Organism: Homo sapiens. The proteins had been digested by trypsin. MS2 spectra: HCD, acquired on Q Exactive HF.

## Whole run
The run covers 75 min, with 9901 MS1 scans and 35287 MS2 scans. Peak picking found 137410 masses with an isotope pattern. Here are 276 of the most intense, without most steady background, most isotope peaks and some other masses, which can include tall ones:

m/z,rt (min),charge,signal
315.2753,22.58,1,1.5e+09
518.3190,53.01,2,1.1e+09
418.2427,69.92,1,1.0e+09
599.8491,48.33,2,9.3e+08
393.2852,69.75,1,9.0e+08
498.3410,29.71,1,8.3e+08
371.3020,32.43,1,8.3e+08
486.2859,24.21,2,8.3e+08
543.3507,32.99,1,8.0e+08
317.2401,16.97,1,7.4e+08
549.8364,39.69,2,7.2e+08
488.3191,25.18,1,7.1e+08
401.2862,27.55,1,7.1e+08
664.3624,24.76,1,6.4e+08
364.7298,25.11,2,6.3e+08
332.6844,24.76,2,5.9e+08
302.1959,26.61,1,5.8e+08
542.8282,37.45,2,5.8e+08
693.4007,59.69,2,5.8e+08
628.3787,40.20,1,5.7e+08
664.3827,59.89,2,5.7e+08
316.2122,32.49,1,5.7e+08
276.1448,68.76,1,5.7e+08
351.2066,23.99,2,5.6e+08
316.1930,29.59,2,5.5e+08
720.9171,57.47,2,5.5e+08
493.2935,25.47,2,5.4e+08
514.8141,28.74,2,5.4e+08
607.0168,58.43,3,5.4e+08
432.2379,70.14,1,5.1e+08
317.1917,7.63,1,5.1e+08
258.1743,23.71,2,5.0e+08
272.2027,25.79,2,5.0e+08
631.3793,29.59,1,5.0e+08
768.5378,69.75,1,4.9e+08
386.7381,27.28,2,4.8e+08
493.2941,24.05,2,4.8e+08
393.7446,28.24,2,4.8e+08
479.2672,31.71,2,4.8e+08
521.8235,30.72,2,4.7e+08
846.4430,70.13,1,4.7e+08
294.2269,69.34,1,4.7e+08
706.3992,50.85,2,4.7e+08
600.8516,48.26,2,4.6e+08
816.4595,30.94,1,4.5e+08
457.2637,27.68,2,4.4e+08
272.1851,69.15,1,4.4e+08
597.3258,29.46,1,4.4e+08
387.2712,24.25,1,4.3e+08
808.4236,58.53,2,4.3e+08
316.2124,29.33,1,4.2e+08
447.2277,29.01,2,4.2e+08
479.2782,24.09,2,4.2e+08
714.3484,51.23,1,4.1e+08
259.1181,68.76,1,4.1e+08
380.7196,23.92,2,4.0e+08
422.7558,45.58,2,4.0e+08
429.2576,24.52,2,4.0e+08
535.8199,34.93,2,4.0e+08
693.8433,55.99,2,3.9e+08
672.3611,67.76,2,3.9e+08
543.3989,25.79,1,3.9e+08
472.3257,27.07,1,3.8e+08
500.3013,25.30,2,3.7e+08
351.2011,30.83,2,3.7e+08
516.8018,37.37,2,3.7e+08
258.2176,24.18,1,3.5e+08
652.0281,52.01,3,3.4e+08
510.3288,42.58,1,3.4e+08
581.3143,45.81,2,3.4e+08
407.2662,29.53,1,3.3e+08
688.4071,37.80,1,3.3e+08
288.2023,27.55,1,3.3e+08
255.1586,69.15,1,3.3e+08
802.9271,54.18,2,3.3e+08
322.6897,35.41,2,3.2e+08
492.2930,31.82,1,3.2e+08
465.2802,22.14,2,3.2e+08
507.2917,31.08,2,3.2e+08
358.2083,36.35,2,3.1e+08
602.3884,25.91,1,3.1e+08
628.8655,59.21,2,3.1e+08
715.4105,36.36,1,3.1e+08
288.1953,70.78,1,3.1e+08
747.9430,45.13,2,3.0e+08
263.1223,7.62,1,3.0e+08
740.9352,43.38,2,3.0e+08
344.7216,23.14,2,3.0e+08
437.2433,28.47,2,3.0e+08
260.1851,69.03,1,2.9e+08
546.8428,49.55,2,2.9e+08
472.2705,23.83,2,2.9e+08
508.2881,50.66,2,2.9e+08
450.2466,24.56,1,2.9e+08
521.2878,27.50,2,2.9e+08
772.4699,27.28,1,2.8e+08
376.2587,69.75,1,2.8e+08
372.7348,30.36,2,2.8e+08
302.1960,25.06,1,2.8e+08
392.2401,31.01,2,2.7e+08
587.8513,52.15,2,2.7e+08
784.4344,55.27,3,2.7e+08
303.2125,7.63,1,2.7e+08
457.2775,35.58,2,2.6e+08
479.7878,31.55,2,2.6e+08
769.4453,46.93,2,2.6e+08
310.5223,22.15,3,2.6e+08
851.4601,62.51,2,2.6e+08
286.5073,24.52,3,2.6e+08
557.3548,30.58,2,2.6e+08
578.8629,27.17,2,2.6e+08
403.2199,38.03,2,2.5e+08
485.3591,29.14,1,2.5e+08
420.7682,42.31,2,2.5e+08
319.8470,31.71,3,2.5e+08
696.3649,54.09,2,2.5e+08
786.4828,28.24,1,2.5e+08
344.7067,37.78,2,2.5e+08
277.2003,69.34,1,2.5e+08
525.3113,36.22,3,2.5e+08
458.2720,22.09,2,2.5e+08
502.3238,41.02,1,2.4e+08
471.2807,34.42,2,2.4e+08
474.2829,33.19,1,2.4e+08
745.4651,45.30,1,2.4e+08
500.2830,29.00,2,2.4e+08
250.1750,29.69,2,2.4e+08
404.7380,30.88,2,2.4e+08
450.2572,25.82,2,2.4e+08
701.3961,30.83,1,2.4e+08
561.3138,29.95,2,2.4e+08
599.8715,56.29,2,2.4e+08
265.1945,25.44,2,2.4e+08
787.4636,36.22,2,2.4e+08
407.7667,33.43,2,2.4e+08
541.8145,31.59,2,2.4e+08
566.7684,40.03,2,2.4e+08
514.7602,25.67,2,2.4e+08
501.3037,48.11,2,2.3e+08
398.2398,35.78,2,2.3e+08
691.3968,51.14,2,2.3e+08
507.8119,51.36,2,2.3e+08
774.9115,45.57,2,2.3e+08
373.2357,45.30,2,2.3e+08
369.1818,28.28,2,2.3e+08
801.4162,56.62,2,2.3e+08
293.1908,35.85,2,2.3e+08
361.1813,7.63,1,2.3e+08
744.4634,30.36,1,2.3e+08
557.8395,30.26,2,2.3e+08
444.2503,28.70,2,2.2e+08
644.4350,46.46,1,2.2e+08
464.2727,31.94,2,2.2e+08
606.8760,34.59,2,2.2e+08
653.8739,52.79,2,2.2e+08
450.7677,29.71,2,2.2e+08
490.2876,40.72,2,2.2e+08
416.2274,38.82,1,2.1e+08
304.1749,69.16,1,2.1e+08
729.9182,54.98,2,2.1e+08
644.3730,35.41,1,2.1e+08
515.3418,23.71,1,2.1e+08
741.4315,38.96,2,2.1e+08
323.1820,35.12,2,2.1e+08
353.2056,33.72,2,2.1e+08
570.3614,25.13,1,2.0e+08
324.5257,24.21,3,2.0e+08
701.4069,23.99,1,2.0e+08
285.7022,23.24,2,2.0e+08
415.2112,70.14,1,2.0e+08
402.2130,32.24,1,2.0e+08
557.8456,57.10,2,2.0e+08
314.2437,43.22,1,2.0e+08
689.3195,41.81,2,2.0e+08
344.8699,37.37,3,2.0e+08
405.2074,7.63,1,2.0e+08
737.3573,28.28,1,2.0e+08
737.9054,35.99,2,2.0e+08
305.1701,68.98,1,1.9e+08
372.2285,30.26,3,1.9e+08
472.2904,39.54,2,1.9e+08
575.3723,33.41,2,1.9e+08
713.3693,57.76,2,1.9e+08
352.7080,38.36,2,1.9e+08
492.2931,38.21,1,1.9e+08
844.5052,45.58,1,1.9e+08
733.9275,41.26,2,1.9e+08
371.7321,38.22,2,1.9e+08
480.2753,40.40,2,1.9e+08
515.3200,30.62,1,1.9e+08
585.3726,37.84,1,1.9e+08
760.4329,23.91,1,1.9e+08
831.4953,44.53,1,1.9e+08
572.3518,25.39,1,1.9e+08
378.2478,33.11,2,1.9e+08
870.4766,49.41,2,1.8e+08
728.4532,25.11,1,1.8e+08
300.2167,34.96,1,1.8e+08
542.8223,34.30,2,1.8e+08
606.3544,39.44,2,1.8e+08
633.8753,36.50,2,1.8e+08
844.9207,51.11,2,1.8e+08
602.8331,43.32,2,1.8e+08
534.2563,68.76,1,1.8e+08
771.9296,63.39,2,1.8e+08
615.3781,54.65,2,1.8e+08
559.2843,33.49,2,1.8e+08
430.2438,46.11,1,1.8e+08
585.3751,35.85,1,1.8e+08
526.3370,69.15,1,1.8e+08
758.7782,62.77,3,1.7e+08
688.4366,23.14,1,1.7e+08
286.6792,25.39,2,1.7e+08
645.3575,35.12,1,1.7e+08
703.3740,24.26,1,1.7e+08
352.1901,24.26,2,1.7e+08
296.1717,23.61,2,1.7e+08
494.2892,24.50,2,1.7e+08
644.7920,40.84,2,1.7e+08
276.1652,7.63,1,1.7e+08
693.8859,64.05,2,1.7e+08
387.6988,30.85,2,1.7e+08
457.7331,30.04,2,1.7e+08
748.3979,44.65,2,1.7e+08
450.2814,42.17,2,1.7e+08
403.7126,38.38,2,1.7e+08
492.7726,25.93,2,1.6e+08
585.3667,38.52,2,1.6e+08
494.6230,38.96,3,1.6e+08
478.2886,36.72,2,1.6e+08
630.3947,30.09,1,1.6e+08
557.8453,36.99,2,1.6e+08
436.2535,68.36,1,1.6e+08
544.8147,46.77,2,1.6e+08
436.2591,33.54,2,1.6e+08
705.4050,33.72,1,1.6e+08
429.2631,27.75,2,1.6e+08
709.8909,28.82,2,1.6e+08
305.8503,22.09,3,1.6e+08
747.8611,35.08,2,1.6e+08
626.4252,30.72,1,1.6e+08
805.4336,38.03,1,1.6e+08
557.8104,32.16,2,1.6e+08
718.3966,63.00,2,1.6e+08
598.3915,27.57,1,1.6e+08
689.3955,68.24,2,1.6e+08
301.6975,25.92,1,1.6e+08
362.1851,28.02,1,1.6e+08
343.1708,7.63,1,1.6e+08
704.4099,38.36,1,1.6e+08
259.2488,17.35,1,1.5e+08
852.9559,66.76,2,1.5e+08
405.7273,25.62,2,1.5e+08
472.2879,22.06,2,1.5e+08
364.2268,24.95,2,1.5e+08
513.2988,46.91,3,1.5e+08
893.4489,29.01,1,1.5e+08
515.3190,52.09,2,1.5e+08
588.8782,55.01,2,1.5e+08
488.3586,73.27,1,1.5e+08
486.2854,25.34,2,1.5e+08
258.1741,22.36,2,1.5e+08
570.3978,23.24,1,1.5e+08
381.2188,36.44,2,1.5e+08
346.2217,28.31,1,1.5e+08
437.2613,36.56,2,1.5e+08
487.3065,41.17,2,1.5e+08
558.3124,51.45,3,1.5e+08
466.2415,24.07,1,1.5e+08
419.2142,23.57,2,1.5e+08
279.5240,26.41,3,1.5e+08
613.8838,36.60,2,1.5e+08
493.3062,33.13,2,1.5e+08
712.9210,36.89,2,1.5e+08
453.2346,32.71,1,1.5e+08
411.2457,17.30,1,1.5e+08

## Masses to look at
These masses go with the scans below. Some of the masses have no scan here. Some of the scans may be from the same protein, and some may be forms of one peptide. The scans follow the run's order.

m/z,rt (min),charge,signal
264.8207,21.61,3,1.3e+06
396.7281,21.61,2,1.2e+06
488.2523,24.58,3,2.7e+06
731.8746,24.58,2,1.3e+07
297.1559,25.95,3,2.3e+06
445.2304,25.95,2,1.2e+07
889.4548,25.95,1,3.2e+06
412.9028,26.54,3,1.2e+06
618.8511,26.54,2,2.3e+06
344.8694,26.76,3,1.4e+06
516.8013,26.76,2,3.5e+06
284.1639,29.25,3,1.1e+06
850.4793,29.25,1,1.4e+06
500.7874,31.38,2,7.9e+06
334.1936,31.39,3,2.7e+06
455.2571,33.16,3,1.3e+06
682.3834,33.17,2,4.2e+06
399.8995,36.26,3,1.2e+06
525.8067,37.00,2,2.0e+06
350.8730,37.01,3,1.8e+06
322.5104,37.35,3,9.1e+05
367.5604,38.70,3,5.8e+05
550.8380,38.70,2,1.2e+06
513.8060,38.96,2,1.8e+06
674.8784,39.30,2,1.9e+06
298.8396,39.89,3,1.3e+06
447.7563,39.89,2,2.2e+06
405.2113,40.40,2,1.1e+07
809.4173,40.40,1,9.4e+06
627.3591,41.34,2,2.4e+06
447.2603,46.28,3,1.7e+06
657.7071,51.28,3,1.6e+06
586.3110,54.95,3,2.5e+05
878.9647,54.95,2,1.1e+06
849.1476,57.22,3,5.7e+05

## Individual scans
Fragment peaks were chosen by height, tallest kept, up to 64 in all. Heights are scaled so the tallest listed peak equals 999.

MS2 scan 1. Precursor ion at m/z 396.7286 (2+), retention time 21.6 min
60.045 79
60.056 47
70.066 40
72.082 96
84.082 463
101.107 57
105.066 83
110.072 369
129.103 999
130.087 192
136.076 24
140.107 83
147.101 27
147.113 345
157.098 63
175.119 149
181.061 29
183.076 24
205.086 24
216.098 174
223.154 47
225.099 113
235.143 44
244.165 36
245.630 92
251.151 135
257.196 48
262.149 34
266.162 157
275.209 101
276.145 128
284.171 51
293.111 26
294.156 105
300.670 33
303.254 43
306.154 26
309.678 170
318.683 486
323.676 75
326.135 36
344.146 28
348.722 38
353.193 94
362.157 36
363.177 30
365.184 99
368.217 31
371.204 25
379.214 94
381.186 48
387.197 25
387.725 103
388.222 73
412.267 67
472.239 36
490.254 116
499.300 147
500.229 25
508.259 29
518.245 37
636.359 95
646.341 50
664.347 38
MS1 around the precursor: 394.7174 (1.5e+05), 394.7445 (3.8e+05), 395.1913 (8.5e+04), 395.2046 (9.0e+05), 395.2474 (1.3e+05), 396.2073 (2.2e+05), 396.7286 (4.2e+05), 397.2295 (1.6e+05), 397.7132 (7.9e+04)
Ions assigned: 129.10 a2; 318.68 y5^2+; 84.08 imm. K-NH3; 110.07 imm. H; 147.11 y1; 130.09 y1-NH3; 309.68 y5-H2O^2+; 266.16 a3; 499.30 y4; 276.15 b3-H2O; 490.25 a5; 225.10 int(HS); 294.16 b3; 387.73 precursor-H2O^2+; 275.21 y2; 72.08 imm. V; 636.36 y5; 353.19 a4; 60.05 imm. S; 323.68 b6^2+; 412.27 y3; 157.10 b2; 101.11 imm. K; 646.34 b6; 257.20 y2-H2O; 381.19 b4; 518.25 b5; 362.16 int(HSH); 368.22 y6^2+; 363.18 b4-H2O; 344.15 int(HSH-H2O)
Putative peptide: GVHSHKK (almost certain)

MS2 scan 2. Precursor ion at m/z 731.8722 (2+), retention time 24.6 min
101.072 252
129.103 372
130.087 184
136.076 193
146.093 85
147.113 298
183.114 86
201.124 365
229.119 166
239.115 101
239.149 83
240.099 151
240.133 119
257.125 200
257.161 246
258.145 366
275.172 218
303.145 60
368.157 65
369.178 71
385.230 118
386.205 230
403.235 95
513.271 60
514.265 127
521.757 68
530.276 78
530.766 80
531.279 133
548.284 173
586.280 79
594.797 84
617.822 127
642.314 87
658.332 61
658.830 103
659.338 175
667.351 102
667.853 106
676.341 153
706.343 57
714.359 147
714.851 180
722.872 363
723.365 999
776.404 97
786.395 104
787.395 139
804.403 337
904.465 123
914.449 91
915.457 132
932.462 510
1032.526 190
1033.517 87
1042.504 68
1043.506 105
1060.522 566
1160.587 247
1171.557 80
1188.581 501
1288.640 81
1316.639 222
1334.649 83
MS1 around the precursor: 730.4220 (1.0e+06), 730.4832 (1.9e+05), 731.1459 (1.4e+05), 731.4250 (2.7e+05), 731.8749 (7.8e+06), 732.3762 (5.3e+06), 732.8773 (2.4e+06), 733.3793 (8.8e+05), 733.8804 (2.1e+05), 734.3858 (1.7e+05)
Ions assigned: 723.37 precursor-NH3^2+; 1060.52 b8; 932.46 b7; 1188.58 b9; 129.10 y1-H2O; 258.15 y2-NH3; 201.12 a2; 722.87 precursor-H2O^2+; 804.40 b6; 147.11 y1; 101.07 imm. Q; 1160.59 a9; 257.16 y2-H2O; 386.21 y3-NH3; 1316.64 b10; 275.17 y2; 257.13 int(QQ); 136.08 imm. Y; 1032.53 a8; 130.09 y1-NH3; 659.34 y5; 548.28 b4; 229.12 b2; 676.34 b5; 787.40 y6; 915.46 y7; 617.82 y9^2+; 514.27 y4-NH3; 904.47 a7; 667.85 y10^2+ isotope; 1043.51 b8-NH3; 786.40 b6-H2O; 658.83 b10^2+; 667.35 y10^2+; 776.40 a6; 403.24 y3; 914.45 b7-H2O; 642.31 y5-NH3; 594.80 b9^2+; 1288.64 a10; 530.77 b8^2+; 1171.56 b9-NH3; 586.28 b9-NH3^2+; 530.28 b4-H2O; 1042.50 b8-H2O; 521.76 b8-H2O^2+; 658.33 b5-H2O
Putative peptide: EVYRQQQQQQK (almost certain)

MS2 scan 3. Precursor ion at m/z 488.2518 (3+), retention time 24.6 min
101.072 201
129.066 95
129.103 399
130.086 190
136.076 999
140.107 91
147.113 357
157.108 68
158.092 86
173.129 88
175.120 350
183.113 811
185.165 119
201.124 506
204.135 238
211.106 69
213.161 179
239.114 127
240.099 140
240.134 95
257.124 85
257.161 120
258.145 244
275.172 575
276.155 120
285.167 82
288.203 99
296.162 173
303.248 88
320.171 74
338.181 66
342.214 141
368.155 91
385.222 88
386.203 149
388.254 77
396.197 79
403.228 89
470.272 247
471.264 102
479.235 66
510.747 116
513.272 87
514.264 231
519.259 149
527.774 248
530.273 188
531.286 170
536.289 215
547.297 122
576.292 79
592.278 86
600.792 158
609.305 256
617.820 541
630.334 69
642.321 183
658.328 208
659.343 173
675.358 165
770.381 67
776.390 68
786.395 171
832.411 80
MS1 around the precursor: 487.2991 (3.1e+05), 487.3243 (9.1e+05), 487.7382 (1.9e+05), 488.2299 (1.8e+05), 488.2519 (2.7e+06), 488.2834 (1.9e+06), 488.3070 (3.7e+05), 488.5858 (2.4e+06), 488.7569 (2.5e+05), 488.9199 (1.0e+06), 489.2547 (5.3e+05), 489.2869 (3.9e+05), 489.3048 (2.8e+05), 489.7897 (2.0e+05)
Same neutral mass as scan 2, in a different charge state and at about the same time. Recurring here: that scan's y1, y2, y3, y5 and y9^2+.
Ions assigned: 136.08 imm. Y; 275.17 y2; 617.82 y9^2+; 201.12 a2; 129.10 y1-H2O; 147.11 y1; 609.31 y9-NH3^2+; 527.77 y8-NH3^2+; 258.15 y2-NH3; 514.26 y4-NH3; 536.29 y8^2+; 658.33 b5-H2O; 101.07 imm. Q; 130.09 y1-NH3; 530.27 b4-H2O; 642.32 y5-NH3; 659.34 y5; 786.40 b6-H2O; 531.29 y4; 386.20 y3-NH3; 547.30 int(VYRQ); 257.16 y2-H2O; 403.23 y3; 385.22 y3-H2O; 257.12 int(QQ); 285.17 int(RQ); 576.29 int(YRQQ); 320.17 int(YR); 211.11 b2-H2O; 770.38 y6-NH3
Putative peptide: EVYRQQQQQQK (almost certain)

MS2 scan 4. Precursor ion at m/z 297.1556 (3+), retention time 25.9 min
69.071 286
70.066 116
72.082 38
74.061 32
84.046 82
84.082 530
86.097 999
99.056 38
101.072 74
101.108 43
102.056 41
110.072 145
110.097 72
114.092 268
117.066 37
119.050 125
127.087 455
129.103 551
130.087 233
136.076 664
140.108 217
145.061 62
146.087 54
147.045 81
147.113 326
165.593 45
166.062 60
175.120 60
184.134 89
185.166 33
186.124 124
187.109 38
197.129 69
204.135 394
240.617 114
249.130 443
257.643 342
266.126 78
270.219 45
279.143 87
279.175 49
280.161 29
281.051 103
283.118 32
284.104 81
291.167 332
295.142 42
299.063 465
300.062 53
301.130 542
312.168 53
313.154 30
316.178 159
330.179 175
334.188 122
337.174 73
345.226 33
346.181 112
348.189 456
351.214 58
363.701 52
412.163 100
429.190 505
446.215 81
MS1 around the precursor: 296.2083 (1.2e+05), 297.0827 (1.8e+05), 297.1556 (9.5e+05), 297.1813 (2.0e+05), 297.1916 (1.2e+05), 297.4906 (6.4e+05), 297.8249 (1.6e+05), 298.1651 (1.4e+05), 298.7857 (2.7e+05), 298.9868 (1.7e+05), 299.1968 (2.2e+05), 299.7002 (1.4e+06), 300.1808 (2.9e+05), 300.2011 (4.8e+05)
Ions assigned: 86.10 imm. L/I; 136.08 imm. Y; 129.10 y1-H2O; 301.13 b2; 84.08 imm. K-NH3; 429.19 b3; 348.19 y4; 204.14 y2; 291.17 y3; 147.11 y1; 130.09 y1-NH3; 330.18 y4-H2O; 110.07 imm. H; 186.12 y2-H2O; 412.16 b3-NH3; 84.05 imm. Q-NH3; 266.13 int(HQ); 101.07 imm. Q; 145.06 int(GS); 146.09 y3^2+; 363.70 y7^2+; 165.59 y4-H2O^2+; 101.11 imm. K; 187.11 y2-NH3; 117.07 int(GS-CO); 74.06 y1^2+; 283.12 b2-H2O
Putative peptide: YHQIGSGK (almost certain)

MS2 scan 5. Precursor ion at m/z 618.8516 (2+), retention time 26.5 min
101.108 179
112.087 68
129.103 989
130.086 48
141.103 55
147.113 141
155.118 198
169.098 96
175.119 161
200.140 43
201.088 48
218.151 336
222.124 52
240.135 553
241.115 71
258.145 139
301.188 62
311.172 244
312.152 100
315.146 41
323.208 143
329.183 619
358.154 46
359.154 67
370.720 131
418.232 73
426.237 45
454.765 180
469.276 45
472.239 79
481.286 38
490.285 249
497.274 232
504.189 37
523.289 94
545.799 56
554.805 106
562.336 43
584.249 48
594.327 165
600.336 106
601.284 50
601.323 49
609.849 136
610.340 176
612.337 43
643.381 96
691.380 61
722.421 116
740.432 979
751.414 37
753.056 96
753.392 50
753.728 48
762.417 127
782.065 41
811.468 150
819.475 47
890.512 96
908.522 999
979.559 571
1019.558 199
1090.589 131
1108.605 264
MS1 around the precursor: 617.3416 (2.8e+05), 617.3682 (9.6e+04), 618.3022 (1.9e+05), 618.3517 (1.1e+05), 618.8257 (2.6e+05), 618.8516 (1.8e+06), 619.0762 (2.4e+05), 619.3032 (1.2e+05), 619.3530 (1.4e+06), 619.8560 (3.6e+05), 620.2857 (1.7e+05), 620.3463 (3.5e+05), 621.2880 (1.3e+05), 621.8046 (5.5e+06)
Ions assigned: 908.52 y9; 129.10 y1-H2O; 740.43 y7; 329.18 b3; 979.56 y10; 240.14 b2-H2O; 218.15 y2; 1108.61 y11; 490.29 y10^2+; 311.17 b3-H2O; 497.27 b5; 1019.56 b10; 454.77 y9^2+; 101.11 a1; 610.34 precursor-NH3^2+; 594.33 b6; 811.47 y8; 323.21 int(PPK); 147.11 y1; 258.15 b2; 609.85 precursor-H2O^2+; 370.72 y7^2+; 1090.59 b11; 722.42 y7-H2O; 554.81 y11^2+; 643.38 y6; 169.10 int(AP); 890.51 b9; 523.29 int(PPKAE); 418.23 y4; 301.19 a3; 691.38 b7; 545.80 b11^2+; 141.10 int(AP-CO); 130.09 y1-NH3; 201.09 int(EA); 819.48 b8; 469.28 a5; 426.24 b4; 562.34 int(PAPPKA); 200.14 y2-H2O
Putative peptide: KEAPAPPKAEAK (almost certain)

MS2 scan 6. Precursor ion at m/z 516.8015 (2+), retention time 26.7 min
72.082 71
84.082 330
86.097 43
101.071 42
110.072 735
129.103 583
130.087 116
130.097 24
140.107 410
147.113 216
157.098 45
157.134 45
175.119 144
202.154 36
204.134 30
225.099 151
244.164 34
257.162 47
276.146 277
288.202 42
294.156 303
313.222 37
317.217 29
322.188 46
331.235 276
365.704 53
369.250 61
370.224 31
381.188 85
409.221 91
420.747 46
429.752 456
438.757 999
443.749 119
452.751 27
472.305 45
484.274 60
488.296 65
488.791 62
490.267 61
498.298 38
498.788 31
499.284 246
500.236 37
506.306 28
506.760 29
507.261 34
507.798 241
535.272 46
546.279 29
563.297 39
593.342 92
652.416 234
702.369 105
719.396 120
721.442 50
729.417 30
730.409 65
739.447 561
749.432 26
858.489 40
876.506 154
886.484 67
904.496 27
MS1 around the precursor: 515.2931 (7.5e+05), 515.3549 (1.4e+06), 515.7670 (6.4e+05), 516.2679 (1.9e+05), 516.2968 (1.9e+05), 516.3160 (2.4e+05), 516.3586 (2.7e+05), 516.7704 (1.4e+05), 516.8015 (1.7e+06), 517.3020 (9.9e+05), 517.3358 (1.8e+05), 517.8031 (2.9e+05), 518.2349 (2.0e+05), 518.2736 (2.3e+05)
Compared with scan 1, this peptide measures about 240.15 Da heavier. The peaks in common include that scan's b2, b3, b4 and y1. Moved by the same mass, divided by the ion's charge: that scan's b6 to 886.48 (b7 here), b6^2+ to 443.75 (b7^2+ here), y3 to 652.42 (y4 here), y4 to 739.45 (y5 here), y5 to 876.51 (y6 here).
Ions assigned: 438.76 y6^2+; 110.07 imm. H; 129.10 a2; 739.45 y5; 429.75 y6-H2O^2+; 84.08 imm. K-NH3; 294.16 b3; 276.15 b3-H2O; 331.24 y2; 507.80 precursor-H2O^2+; 652.42 y4; 147.11 y1; 876.51 y6; 225.10 int(HS); 443.75 b7^2+; 130.09 y1-NH3; 702.37 b6; 593.34 int(SHK(+56.03)K(+56.03)); 409.22 int(SHK(+56.03)); 381.19 b4; 72.08 imm. V; 886.48 b7; 488.30 y7^2+; 369.25 int(K(+56.03)K(+56.03)); 721.44 y5-H2O; 322.19 int(HK(+56.03)); 157.10 b2; 858.49 y6-H2O; 500.24 b5-H2O; 313.22 y2-H2O; 370.22 y5^2+; 546.28 int(HSHK(+56.03)); 506.31 int(HK(+56.03)K(+56.03))
Putative peptide: GVHSHK(+56.03)K(+56.03)K (highly likely)

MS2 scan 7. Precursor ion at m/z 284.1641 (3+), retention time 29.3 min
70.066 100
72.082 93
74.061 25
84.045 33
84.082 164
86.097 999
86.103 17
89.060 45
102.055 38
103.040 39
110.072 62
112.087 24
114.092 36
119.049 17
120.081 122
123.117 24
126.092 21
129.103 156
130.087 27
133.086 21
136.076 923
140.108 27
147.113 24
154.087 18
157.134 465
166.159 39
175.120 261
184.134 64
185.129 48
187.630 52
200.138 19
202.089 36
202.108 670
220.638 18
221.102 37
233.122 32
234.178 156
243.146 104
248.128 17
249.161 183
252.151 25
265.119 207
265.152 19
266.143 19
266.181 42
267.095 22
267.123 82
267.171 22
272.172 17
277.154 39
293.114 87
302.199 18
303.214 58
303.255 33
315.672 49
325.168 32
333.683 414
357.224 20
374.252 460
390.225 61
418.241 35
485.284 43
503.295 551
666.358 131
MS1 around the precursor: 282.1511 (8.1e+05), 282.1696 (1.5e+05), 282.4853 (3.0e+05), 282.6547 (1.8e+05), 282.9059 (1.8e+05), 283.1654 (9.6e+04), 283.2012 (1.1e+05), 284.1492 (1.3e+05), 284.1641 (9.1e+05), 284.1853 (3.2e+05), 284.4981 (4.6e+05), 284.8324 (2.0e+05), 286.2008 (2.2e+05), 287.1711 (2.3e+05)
Ions assigned: 86.10 imm. L/I; 136.08 imm. Y; 503.30 y4; 157.13 a2; 374.25 y3; 333.68 y5^2+; 175.12 y1; 265.12 int(YE-CO); 249.16 int(LY-CO); 84.08 imm. K-NH3; 666.36 y5; 243.15 y4-H2O^2+; 293.11 int(YE); 390.23 y6^2+; 303.21 y2; 187.63 y3^2+; 185.13 b2; 485.28 y4-H2O; 277.15 int(LY); 102.06 imm. E; 84.05 imm. E-H2O; 325.17 y5-NH3^2+; 252.15 y4^2+; 112.09 imm. R-NH3; 357.22 y3-NH3; 200.14 int(AK)
Putative peptide: ALYEAKR (almost certain)

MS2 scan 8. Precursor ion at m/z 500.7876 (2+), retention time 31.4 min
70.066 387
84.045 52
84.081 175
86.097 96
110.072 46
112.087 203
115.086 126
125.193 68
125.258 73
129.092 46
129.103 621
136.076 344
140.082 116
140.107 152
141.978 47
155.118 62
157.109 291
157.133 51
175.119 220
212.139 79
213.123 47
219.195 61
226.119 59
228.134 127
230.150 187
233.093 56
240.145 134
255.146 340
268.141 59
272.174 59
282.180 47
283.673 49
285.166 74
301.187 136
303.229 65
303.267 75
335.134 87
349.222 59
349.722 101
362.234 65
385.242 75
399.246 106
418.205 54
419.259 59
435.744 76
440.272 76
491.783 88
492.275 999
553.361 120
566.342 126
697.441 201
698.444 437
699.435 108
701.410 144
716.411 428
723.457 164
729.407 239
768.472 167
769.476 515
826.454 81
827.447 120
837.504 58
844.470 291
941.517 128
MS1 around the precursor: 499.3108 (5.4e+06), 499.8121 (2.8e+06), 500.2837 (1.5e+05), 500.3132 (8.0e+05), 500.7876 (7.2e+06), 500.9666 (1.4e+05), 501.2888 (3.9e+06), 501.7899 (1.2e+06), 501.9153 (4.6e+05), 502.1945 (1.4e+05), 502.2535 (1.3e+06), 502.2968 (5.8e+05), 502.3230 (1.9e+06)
Ions assigned: 492.28 precursor-NH3^2+; 716.41 y5; 70.07 imm. P; 136.08 imm. Y; 255.15 y2-NH3; 157.11 y1-H2O; 844.47 y6; 729.41 b5; 175.12 y1; 112.09 imm. R-NH3; 701.41 a5; 566.34 b4; 827.45 y6-NH3; 491.78 precursor-H2O^2+; 826.45 b6; 285.17 b2; 268.14 b2-NH3; 272.17 y2; 418.21 y3-NH3; 84.05 imm. Q-NH3; 283.67 b4^2+
Putative peptide: RQPK(+56.03)YPR (highly likely)

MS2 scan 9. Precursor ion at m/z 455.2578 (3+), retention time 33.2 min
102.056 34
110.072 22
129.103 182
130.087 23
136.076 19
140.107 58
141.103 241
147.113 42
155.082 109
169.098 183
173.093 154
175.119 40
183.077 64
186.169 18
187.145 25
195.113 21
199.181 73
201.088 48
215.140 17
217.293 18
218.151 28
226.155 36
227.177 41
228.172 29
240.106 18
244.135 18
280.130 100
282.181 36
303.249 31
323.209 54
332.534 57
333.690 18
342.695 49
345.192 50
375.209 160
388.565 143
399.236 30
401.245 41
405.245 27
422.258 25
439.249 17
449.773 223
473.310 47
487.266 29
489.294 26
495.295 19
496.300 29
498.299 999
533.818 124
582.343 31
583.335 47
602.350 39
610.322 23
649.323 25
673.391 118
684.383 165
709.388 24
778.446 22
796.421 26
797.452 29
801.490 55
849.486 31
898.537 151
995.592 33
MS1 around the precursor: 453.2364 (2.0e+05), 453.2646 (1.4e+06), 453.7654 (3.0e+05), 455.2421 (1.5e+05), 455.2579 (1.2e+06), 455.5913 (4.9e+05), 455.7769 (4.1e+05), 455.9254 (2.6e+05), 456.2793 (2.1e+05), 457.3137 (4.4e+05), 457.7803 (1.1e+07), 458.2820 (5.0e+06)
Ions assigned: 498.30 y9^2+; 141.10 int(AP-CO); 449.77 y8^2+; 169.10 int(AP); 129.10 y1-H2O; 173.09 a2; 898.54 y8; 388.57 y11^3+; 533.82 y10^2+; 673.39 y6; 280.13 b3-H2O; 183.08 b2-H2O; 801.49 y7; 323.21 int(PPK); 201.09 b2; 473.31 y4; 147.11 y1; 401.25 y7^2+; 602.35 y5; 226.16 int(PK); 102.06 a1; 995.59 y9; 582.34 y11^2+; 218.15 y2; 489.29 y9-H2O^2+; 130.09 y1-NH3; 195.11 int(PP)
Putative peptide: EAPAPPKAEAK(+56.03)AK (highly likely)

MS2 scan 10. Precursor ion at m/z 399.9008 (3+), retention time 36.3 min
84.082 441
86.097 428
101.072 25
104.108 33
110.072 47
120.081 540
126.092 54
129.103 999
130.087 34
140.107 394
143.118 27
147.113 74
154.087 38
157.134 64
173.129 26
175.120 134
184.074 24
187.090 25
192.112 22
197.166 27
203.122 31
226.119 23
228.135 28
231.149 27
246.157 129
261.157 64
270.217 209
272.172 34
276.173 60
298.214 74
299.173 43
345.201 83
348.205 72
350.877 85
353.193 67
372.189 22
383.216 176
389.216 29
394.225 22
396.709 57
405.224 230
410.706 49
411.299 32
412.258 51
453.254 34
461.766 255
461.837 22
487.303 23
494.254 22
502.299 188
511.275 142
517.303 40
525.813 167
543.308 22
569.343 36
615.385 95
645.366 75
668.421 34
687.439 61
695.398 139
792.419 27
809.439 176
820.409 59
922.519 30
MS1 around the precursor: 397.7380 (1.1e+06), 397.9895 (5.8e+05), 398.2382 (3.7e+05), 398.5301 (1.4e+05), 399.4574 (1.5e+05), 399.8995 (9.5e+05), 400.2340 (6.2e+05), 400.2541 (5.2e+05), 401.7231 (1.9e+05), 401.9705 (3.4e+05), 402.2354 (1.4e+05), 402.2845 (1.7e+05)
Ions assigned: 120.08 imm. F; 84.08 imm. K-NH3; 86.10 imm. L/I; 461.77 y7^2+; 405.22 y6^2+; 809.44 y6; 383.22 y3; 525.81 y8^2+; 511.28 y4; 695.40 y5; 175.12 y1; 246.16 y2; 350.88 y8^3+; 348.21 y5^2+; 276.17 b2; 396.71 y6-NH3^2+; 412.26 int(INK(+56.03)); 110.07 imm. H; 299.17 int(NK(+56.03)); 517.30 y8-NH3^2+; 453.25 y7-NH3^2+; 922.52 y7; 228.14 int(IN); 792.42 y6-NH3; 101.07 imm. Q; 192.11 y3^2+; 394.23 precursor-NH3^3+; 494.25 y4-NH3
Putative peptide: FKINK(+56.03)QHAR (highly likely)

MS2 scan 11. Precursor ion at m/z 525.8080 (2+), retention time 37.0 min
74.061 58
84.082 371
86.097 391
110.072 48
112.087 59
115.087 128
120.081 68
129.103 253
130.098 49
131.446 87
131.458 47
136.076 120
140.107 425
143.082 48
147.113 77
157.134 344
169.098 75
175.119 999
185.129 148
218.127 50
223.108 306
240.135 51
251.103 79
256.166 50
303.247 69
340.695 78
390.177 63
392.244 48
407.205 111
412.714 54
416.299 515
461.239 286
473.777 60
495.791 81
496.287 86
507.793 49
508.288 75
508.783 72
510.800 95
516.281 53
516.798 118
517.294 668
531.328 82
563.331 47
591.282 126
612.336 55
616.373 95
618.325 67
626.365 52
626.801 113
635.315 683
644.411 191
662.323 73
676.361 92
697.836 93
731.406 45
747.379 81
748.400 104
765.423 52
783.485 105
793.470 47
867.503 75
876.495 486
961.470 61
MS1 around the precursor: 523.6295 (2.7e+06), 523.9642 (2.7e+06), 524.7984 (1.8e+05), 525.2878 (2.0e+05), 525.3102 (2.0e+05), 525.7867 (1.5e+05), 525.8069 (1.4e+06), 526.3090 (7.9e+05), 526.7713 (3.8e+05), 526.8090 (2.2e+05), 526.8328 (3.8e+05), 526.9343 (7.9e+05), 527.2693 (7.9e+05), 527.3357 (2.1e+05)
Ions assigned: 175.12 y1; 635.32 b5; 517.29 precursor-NH3^2+; 416.30 y3; 876.50 b7; 86.10 imm. L/I; 84.08 imm. K-NH3; 223.11 a2; 644.41 y5; 136.08 imm. Y; 516.80 precursor-H2O^2+; 407.21 b3; 783.49 y6-NH3; 748.40 b6; 531.33 y4; 251.10 b2; 390.18 b3-NH3; 473.78 y7-NH3^2+; 112.09 imm. R-NH3; 392.24 y6-NH3^2+
Putative peptide: SYRLDIKR (almost certain)

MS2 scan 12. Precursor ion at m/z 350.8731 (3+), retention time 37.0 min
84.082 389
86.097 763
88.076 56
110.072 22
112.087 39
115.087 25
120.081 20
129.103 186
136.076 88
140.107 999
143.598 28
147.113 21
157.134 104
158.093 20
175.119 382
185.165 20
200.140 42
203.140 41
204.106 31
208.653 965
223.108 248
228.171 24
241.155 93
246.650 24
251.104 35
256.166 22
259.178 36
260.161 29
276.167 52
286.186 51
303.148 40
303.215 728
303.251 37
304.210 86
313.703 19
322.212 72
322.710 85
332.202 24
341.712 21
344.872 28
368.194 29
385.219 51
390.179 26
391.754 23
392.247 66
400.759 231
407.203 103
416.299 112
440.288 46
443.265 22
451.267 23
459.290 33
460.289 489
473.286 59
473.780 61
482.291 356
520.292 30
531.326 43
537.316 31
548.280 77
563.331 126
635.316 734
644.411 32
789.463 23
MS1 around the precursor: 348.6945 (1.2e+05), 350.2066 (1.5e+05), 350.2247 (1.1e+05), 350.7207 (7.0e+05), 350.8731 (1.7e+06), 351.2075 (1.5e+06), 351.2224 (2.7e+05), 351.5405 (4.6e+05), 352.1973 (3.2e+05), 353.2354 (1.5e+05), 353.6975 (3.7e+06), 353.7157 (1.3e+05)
Same neutral mass as scan 11, at another charge and at about the same time. The peaks in common include that scan's b2, b3, b5, y1, y3, y4 and y5.
Ions assigned: 208.65 y3^2+; 86.10 imm. L/I; 635.32 b5; 303.22 y2; 84.08 imm. K-NH3; 175.12 y1; 482.29 y7^2+; 223.11 a2; 400.76 y6^2+; 416.30 y3; 407.20 b3; 136.08 imm. Y; 322.71 y5^2+; 548.28 int(YRLD); 392.25 y6-NH3^2+; 473.78 y7-NH3^2+; 473.29 y7-H2O^2+; 385.22 int(RLD); 286.19 y2-NH3; 531.33 y4; 200.14 y3-NH3^2+; 112.09 imm. R-NH3; 251.10 b2; 644.41 y5; 204.11 b3^2+; 520.29 b4; 143.60 y2-NH3^2+; 344.87 precursor-H2O^3+; 390.18 b3-NH3; 391.75 y6-H2O^2+; 158.09 y1-NH3; 313.70 y5-H2O^2+
Putative peptide: SYRLDIKR (almost certain)

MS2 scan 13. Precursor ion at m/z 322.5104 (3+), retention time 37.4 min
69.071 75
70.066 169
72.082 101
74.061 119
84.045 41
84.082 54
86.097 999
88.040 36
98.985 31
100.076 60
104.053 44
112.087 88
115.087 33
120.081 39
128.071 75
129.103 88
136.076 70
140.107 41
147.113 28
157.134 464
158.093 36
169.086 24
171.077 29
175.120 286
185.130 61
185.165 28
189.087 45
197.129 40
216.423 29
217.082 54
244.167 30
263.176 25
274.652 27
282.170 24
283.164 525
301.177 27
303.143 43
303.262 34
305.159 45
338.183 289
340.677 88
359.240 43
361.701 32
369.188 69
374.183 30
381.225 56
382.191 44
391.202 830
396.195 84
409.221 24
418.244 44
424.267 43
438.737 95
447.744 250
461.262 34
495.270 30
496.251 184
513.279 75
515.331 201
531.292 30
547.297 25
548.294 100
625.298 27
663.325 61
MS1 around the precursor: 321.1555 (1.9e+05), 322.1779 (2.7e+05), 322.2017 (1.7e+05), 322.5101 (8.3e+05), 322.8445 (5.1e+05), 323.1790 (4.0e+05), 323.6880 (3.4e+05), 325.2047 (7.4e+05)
Ions assigned: 86.10 imm. L/I; 391.20 y6^2+; 283.16 y4^2+; 157.13 a2; 175.12 y1; 447.74 y7^2+; 74.06 imm. T; 548.29 y4-NH3; 438.74 y7-H2O^2+; 112.09 imm. R-NH3; 340.68 y5^2+; 185.13 b2; 663.33 y5-NH3; 217.08 int(TD); 189.09 int(TD-CO); 120.08 imm. F; 158.09 y1-NH3; 88.04 imm. D; 461.26 y3-NH3; 274.65 y4-NH3^2+
Putative peptide: ALTDSFRR (almost certain)

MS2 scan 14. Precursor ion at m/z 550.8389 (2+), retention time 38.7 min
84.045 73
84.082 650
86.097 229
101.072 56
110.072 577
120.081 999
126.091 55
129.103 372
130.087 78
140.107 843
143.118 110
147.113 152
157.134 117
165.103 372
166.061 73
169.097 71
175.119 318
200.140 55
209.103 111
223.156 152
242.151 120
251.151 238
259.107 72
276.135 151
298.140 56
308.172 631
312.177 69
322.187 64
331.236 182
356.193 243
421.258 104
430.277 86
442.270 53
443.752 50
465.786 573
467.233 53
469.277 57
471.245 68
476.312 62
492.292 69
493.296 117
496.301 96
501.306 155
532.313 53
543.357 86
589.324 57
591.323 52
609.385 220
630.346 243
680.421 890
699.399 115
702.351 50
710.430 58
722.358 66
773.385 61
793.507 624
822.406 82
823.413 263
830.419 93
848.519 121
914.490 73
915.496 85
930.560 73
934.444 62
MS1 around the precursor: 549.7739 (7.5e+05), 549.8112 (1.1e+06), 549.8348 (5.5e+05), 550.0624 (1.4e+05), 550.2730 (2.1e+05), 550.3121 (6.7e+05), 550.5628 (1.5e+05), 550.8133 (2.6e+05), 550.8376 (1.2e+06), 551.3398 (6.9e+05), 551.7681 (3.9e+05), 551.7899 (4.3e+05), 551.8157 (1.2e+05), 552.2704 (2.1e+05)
Ions assigned: 680.42 y5; 308.17 b3; 793.51 y6; 110.07 imm. H; 465.79 y7^2+; 175.12 y1; 86.10 imm. L/I; 609.39 y4; 501.31 y8^2+; 143.12 a2; 421.26 b4; 496.30 y3; 930.56 y7; 492.29 b5; 312.18 y2; 322.19 int(AHL)
Putative peptide: VAHLALK(+56.03)HR (highly likely)

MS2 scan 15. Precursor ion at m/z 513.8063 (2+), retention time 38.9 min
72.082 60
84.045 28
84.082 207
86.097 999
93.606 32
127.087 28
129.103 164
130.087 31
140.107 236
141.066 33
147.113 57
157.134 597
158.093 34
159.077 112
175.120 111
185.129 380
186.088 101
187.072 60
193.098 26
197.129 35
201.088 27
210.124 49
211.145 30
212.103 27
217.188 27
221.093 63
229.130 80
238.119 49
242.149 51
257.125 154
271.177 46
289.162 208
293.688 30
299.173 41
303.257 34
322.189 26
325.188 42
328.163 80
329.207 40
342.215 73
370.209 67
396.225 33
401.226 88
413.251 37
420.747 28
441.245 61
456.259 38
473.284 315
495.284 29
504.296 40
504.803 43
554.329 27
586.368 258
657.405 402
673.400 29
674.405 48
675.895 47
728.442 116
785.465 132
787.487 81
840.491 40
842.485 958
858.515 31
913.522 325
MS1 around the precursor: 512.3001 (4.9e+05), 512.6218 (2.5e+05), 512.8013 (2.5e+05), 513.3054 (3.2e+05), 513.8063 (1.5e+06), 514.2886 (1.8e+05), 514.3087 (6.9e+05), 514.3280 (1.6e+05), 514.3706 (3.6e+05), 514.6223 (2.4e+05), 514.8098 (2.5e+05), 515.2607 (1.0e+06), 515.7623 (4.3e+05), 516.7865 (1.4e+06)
Ions assigned: 86.10 imm. L/I; 842.49 y9; 157.13 a2; 657.41 y6; 185.13 b2; 913.52 y10; 473.28 y4; 586.37 y5; 289.16 y3; 257.13 int(AGGA); 785.47 y8; 728.44 y7; 175.12 y1; 186.09 int(AGG); 342.22 a5; 370.21 b5; 441.25 b6; 242.15 b3; 271.18 a4; 504.80 precursor-H2O^2+; 299.17 b4; 329.21 y6^2+; 456.26 y4-NH3; 413.25 a6; 158.09 y1-NH3; 293.69 y5^2+; 554.33 b7
Putative peptide: LAGGAAIK(+56.03)GGR (highly likely)

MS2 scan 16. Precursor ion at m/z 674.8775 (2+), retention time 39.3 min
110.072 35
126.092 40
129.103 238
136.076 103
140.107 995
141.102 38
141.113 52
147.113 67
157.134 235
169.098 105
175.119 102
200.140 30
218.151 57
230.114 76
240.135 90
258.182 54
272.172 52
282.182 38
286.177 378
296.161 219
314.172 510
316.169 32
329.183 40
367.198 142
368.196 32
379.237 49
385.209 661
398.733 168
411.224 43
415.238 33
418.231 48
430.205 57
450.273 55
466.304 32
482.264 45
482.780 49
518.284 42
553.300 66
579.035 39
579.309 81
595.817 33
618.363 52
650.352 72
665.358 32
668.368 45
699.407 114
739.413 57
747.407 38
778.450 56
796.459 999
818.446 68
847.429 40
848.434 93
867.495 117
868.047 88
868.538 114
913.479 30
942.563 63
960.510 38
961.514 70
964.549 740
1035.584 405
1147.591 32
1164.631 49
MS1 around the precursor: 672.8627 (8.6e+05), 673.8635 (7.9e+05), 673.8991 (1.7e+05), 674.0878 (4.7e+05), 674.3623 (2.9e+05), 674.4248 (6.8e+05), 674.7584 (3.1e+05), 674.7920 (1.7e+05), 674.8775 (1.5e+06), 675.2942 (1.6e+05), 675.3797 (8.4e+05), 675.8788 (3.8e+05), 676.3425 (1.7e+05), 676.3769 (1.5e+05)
Relative to scan 5, the neutral mass is about 112.05 Da heavier. Shared peaks include that scan's y1, y2 and y4.
Ions assigned: 796.46 y7; 964.55 y9; 385.21 b3; 314.17 b2; 1035.58 y10; 286.18 a2; 129.10 y1-H2O; 157.13 a1; 296.16 b2-H2O; 398.73 y7^2+; 367.20 b3-H2O; 867.50 y8; 699.41 y6; 169.10 int(AP); 240.14 int(APA); 650.35 b6; 147.11 y1; 553.30 b5; 218.15 y2; 778.45 y7-H2O; 450.27 int(APPK(+56.03)); 618.36 int(PAPPK(+56.03)A); 1164.63 y11; 379.24 int(PPK(+56.03)); 482.78 y9^2+; 418.23 y4; 482.26 b4; 329.18 y3-H2O; 282.18 int(PK(+56.03)); 747.41 b7; 141.10 int(AP-CO); 200.14 y2-H2O
Putative peptide: K(+56.03)EAPAPPK(+56.03)AEAK (highly likely)

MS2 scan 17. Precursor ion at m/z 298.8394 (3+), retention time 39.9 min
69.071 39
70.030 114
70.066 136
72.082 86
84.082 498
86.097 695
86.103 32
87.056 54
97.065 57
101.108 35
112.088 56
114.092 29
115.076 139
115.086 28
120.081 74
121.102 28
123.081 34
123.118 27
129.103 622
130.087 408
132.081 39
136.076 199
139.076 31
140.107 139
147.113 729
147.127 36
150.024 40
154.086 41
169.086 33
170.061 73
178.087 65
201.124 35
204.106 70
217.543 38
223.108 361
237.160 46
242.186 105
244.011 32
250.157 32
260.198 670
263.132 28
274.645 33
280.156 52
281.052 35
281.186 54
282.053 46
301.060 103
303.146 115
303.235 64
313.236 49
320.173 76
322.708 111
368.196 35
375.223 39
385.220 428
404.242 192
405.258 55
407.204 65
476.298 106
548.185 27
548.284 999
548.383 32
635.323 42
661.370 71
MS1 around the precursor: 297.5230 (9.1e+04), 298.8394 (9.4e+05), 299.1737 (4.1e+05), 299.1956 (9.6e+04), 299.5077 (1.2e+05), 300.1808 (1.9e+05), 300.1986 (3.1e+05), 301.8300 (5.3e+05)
Against scan 12, this peptide measures about 156.10 Da lighter. Shared peaks include that scan's b3, b3^2+ and b5. Moved by the same mass, divided by the ion's charge: that scan's y2 to 147.11 (y1 here), y3 to 260.20 (y2 here), y4 to 375.22 (y3 here), y6^2+ to 322.71 (y5^2+ here), y7^2+ to 404.24 (y6^2+ here).
Ions assigned: 548.28 int(YRLD); 147.11 y1; 86.10 imm. L/I; 260.20 y2; 129.10 y1-H2O; 84.08 imm. K-NH3; 385.22 int(RLD); 130.09 y1-NH3; 223.11 a2; 136.08 imm. Y; 404.24 y6^2+; 322.71 y5^2+; 242.19 y2-H2O; 320.17 int(YR); 204.11 b3^2+; 407.20 b3; 112.09 imm. R-NH3; 635.32 b5; 375.22 y3; 101.11 imm. K
Putative peptide: SYRLDIK (almost certain)

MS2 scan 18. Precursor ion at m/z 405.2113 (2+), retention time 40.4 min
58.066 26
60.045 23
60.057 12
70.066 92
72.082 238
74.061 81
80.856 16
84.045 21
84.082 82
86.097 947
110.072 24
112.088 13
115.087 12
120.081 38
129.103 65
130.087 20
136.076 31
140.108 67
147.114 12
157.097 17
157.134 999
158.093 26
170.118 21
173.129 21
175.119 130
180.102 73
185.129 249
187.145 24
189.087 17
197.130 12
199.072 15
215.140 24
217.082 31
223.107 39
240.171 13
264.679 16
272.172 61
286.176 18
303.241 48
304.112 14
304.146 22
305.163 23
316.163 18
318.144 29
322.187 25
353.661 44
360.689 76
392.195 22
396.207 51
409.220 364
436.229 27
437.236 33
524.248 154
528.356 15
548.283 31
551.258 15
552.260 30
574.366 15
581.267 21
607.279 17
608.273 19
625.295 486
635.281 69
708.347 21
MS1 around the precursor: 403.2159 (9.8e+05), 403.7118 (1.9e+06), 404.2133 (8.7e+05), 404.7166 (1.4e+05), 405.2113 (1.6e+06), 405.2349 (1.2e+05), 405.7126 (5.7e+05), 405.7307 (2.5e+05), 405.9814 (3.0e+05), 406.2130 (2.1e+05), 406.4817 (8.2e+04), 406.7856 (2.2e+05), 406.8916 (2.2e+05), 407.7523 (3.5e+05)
Ions assigned: 157.13 a2; 86.10 imm. L/I; 625.30 y5; 409.22 y3; 185.13 b2; 524.25 y4; 175.12 y1; 74.06 imm. T; 360.69 y6-H2O^2+; 396.21 precursor-H2O^2+; 120.08 imm. F; 217.08 int(TD); 158.09 y1-NH3; 322.19 y2; 187.15 int(LT-CO); 215.14 int(LT); 60.05 imm. S; 305.16 y2-NH3; 304.15 y5-H2O^2+; 392.20 y3-NH3; 608.27 y5-NH3; 286.18 b3; 607.28 y5-H2O; 189.09 int(TD-CO); 199.07 int(TD-H2O); 304.11 int(TDS); 112.09 imm. R-NH3; 197.13 int(LT-H2O)
Putative peptide: ALTDSFR (almost certain)

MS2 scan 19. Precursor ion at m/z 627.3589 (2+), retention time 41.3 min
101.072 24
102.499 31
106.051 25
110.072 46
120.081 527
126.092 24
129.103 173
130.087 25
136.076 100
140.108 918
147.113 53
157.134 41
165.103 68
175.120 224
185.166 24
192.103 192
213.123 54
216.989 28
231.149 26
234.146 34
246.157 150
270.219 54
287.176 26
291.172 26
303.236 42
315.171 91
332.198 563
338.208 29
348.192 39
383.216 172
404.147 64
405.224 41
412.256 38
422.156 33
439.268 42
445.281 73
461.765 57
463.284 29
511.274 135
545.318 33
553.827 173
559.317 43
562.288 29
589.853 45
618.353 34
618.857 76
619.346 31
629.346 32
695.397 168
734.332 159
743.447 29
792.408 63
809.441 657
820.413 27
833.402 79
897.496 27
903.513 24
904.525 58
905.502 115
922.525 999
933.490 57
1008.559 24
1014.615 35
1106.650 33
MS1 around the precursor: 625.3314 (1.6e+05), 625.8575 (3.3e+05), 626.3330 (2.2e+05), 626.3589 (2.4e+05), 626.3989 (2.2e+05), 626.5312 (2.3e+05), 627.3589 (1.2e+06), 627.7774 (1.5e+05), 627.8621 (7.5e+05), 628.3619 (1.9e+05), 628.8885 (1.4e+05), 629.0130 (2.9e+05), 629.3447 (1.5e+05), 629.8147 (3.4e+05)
Against scan 10, this peptide measures about 56.02 Da heavier. Recurring here: that scan's y2, y3, y4, y5, y6, y6^2+, y7 and y7^2+. Shifted by that mass, divided by the ion's charge: that scan's b2 to 332.20, y8^2+ to 553.83.
Ions assigned: 922.53 y7; 809.44 y6; 332.20 b2; 120.08 imm. F; 175.12 y1; 553.83 y8^2+; 383.22 y3; 695.40 y5; 246.16 y2; 511.27 y4; 905.50 y7-NH3; 315.17 b2-NH3; 445.28 b3; 792.41 y6-NH3; 461.77 y7^2+; 110.07 imm. H; 405.22 y6^2+; 412.26 int(K(+56.03)IN); 618.35 precursor-H2O^2+; 545.32 y8-NH3^2+; 1106.65 y8; 743.45 b5; 1008.56 b7; 101.07 imm. Q
Putative peptide: FK(+56.03)INK(+56.03)QHAR (highly likely)

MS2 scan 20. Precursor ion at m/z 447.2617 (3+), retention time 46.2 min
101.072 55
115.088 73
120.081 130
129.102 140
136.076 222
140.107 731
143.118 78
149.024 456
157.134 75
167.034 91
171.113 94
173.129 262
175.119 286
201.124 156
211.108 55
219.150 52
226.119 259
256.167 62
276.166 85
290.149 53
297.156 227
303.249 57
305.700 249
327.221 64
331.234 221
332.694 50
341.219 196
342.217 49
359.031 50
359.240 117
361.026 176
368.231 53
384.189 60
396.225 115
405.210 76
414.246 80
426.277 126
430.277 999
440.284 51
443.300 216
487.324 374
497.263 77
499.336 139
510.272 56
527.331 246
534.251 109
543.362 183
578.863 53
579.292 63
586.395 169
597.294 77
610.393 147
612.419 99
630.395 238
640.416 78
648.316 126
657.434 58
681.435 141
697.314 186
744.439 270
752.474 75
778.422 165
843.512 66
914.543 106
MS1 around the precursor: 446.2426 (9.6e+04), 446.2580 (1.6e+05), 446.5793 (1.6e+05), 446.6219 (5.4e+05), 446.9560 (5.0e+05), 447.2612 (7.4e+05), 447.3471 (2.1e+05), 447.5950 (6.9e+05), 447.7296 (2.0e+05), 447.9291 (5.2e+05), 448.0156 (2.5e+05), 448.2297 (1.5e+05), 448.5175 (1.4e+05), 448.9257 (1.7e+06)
Ions assigned: 430.28 y3; 175.12 y1; 744.44 y6; 173.13 a2; 630.40 y5; 297.16 int(PQA); 543.36 y4; 201.12 b2; 359.24 y2; 396.23 int(PQAV); 914.54 y8; 843.51 y7; 384.19 int(SPQA); 510.27 int(PQAVN); 101.07 imm. Q; 342.22 y2-NH3
Putative peptide: LSPQAVNSIAK(+56.03)R (highly likely)

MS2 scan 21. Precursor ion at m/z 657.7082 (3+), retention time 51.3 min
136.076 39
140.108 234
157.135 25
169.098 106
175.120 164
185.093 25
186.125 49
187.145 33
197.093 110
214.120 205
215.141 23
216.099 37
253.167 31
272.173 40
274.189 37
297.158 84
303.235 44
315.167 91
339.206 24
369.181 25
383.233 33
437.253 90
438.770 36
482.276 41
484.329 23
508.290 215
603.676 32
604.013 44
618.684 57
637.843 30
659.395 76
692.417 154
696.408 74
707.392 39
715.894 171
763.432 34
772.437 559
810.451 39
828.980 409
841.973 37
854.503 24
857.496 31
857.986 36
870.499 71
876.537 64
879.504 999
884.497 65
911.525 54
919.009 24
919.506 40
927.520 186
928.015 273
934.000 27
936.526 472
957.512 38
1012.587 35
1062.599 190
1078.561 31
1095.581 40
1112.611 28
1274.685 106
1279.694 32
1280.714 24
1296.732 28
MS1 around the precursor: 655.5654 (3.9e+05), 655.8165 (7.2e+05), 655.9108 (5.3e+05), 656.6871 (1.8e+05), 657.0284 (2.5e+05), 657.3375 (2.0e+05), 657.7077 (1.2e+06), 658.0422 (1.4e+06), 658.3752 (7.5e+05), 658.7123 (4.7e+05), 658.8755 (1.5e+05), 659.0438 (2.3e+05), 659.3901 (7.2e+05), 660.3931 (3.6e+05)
Ions assigned: 879.50 y14^2+; 772.44 y12^2+; 936.53 y15^2+; 828.98 y13^2+; 928.02 y15-NH3^2+; 508.29 y4; 214.12 b2; 1062.60 y8; 927.52 y15-H2O^2+; 715.89 y11^2+; 175.12 y1; 692.42 y5; 197.09 b2-NH3; 1274.69 y10; 315.17 b3; 437.25 y3; 297.16 b3-H2O; 870.50 y14-H2O^2+; 876.54 y6; 186.13 a2; 482.28 int(IRPD); 1095.58 b10; 136.08 imm. Y; 216.10 int(NT); 274.19 y2; 438.77 y6^2+; 763.43 y12-H2O^2+; 187.15 int(TL-CO); 1078.56 b10-NH3; 637.84 y10^2+; 215.14 int(TL); 484.33 int(TLIR)
Putative peptide: VNTLIRPDGEK(+56.03)K(+56.03)AYVR (highly likely)

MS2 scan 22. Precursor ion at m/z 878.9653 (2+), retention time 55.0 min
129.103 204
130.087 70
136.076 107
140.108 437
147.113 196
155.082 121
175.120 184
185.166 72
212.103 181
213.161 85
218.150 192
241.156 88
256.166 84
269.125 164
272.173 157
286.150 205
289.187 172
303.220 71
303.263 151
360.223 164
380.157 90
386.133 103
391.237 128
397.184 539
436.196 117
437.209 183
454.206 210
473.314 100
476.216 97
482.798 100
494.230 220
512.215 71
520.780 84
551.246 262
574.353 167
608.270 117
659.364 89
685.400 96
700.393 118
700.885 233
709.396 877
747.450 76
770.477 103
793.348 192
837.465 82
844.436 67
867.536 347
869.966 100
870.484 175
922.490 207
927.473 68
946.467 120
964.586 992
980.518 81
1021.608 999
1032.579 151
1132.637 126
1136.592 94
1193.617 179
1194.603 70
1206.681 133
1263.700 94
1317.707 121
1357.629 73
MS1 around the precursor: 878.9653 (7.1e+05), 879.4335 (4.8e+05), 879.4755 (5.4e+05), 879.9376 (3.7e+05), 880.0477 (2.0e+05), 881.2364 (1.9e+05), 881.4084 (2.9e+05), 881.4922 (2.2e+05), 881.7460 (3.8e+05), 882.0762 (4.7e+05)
Ions assigned: 1021.61 y11; 964.59 y10; 709.40 y16^2+; 397.18 int(PGGGQ); 867.54 y9; 551.25 b6; 700.89 y16-NH3^2+; 494.23 b5; 454.21 int(PGGGQG); 129.10 y1-H2O; 147.11 y1; 793.35 b9; 218.15 y2; 437.21 b4; 212.10 int(PGG); 289.19 y3; 574.35 y6; 269.13 int(PGGG); 360.22 y4; 1206.68 y13; 391.24 int(PPPV); 1132.64 y12-NH3; 155.08 int(PG); 700.39 y16-H2O^2+; 608.27 b7; 770.48 y8; 869.97 precursor-H2O^2+; 473.31 y5; 482.80 y10^2+; 476.22 b5-H2O; 1263.70 y14; 256.17 int(LAA); 130.09 y1-NH3
Putative peptide: (-17.03)-QLDPGGGQGPPPVTLAAAK (almost certain)

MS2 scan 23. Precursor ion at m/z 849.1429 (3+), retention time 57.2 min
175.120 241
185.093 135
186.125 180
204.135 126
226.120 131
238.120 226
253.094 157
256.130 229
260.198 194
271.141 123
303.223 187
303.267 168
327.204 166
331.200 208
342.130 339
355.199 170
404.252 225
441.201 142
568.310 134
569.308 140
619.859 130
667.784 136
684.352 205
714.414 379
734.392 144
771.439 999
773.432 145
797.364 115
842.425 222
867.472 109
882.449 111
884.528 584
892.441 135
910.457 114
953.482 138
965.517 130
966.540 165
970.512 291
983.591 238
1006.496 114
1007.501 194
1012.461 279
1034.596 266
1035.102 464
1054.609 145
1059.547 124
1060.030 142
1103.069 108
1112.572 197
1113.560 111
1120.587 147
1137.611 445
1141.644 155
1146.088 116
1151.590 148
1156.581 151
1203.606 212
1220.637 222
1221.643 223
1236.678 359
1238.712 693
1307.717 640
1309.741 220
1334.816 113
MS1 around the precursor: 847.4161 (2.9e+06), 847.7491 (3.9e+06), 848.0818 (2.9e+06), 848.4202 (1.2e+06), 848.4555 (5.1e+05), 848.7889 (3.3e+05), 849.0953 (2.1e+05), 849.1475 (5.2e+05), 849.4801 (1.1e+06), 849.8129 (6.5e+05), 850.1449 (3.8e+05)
Ions assigned: 771.44 y8; 1238.71 y13; 1307.72 b12; 884.53 y9; 1137.61 b10; 714.41 y7; 1236.68 b11; 983.59 y10; 256.13 int(APS); 238.12 int(APS-H2O); 404.25 y4; 1309.74 y14; 684.35 b6; 186.13 y2-H2O; 355.20 int(VAPS); 1120.59 b10-NH3; 569.31 b10^2+; 953.48 b9; 185.09 int(PS); 568.31 int(PNVSIG); 619.86 y13^2+; 204.14 y2; 271.14 b3; 882.45 b8
Putative peptide: GNVYIHPTAK(+56.03)VAPSAVLGPNVSIGK (highly likely)

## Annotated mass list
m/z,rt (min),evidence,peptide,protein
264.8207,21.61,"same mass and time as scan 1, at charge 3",GVHSHKK,RPL23A
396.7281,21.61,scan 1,GVHSHKK,RPL23A
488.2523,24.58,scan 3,EVYRQQQQQQK,HNRNPDL
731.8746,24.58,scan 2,EVYRQQQQQQK,HNRNPDL
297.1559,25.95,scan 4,YHQIGSGK,HNRNPDL
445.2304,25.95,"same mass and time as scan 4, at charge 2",YHQIGSGK,HNRNPDL
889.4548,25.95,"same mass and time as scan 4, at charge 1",YHQIGSGK,HNRNPDL
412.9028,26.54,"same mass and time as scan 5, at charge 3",KEAPAPPKAEAK,RPL23A
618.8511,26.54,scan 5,KEAPAPPKAEAK,RPL23A
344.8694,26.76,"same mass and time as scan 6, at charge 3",GVHSHK(+56.03)K(+56.03)K,RPL23A
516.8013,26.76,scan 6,GVHSHK(+56.03)K(+56.03)K,RPL23A
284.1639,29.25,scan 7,ALYEAKR,ITGA3
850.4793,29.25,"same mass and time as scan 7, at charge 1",ALYEAKR,ITGA3
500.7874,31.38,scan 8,RQPK(+56.03)YPR,RPL23A
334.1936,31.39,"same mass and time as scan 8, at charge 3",RQPK(+56.03)YPR,RPL23A
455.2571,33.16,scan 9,EAPAPPKAEAK(+56.03)AK,RPL23A
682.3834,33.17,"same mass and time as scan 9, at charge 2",EAPAPPKAEAK(+56.03)AK,RPL23A
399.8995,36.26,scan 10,FKINK(+56.03)QHAR,HAT1
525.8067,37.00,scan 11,SYRLDIKR,HAT1
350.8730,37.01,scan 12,SYRLDIKR,HAT1
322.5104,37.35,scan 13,ALTDSFRR,SRI
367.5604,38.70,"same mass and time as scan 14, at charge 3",VAHLALK(+56.03)HR,PSMD4 (or a close relative)
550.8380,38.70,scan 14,VAHLALK(+56.03)HR,PSMD4 (or a close relative)
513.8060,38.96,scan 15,LAGGAAIK(+56.03)GGR,HNRNPDL
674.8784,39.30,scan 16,K(+56.03)EAPAPPK(+56.03)AEAK,RPL23A
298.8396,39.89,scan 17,SYRLDIK,HAT1
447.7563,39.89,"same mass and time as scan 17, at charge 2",SYRLDIK,HAT1
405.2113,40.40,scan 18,ALTDSFR,SRI
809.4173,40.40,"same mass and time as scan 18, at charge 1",ALTDSFR,SRI
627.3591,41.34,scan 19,FK(+56.03)INK(+56.03)QHAR,HAT1
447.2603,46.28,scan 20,LSPQAVNSIAK(+56.03)R,SRI
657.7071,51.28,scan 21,VNTLIRPDGEK(+56.03)K(+56.03)AYVR,RPL23A
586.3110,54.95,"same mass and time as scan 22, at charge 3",(-17.03)-QLDPGGGQGPPPVTLAAAK,ITGA3
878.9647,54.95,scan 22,(-17.03)-QLDPGGGQGPPPVTLAAAK,ITGA3
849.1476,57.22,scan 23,GNVYIHPTAK(+56.03)VAPSAVLGPNVSIGK,GMPPA

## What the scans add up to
- Scans 1, 5, 6, 8, 9, 16 and 21: 6 peptides of Large ribosomal subunit protein uL23 (RPL23A, P62750). These scans cover residues 7-20, 31-38, 56-62 and 124-139 of its 156 residues.
- Scans 2, 3, 4 and 15: 3 peptides of Heterogeneous nuclear ribonucleoprotein D-like (HNRNPDL, O14979). These scans cover residues 69-79, 295-302 and 312-322 of its 420 residues.
- Scans 7 and 22: 2 peptides of Integrin alpha-3 (ITGA3, P26006). These scans cover residues 876-894 and 1026-1032 of its 1051 residues.
- Scans 10, 11, 12, 17 and 19: 3 peptides of Histone acetyltransferase type B catalytic subunit (HAT1, O14929). These scans cover residues 321-329 and 350-357 of its 419 residues.
- Scans 13, 18 and 20: 3 peptides of Sorcin (SRI, P30626). These scans cover residues 136-147 and 168-175 of its 198 residues.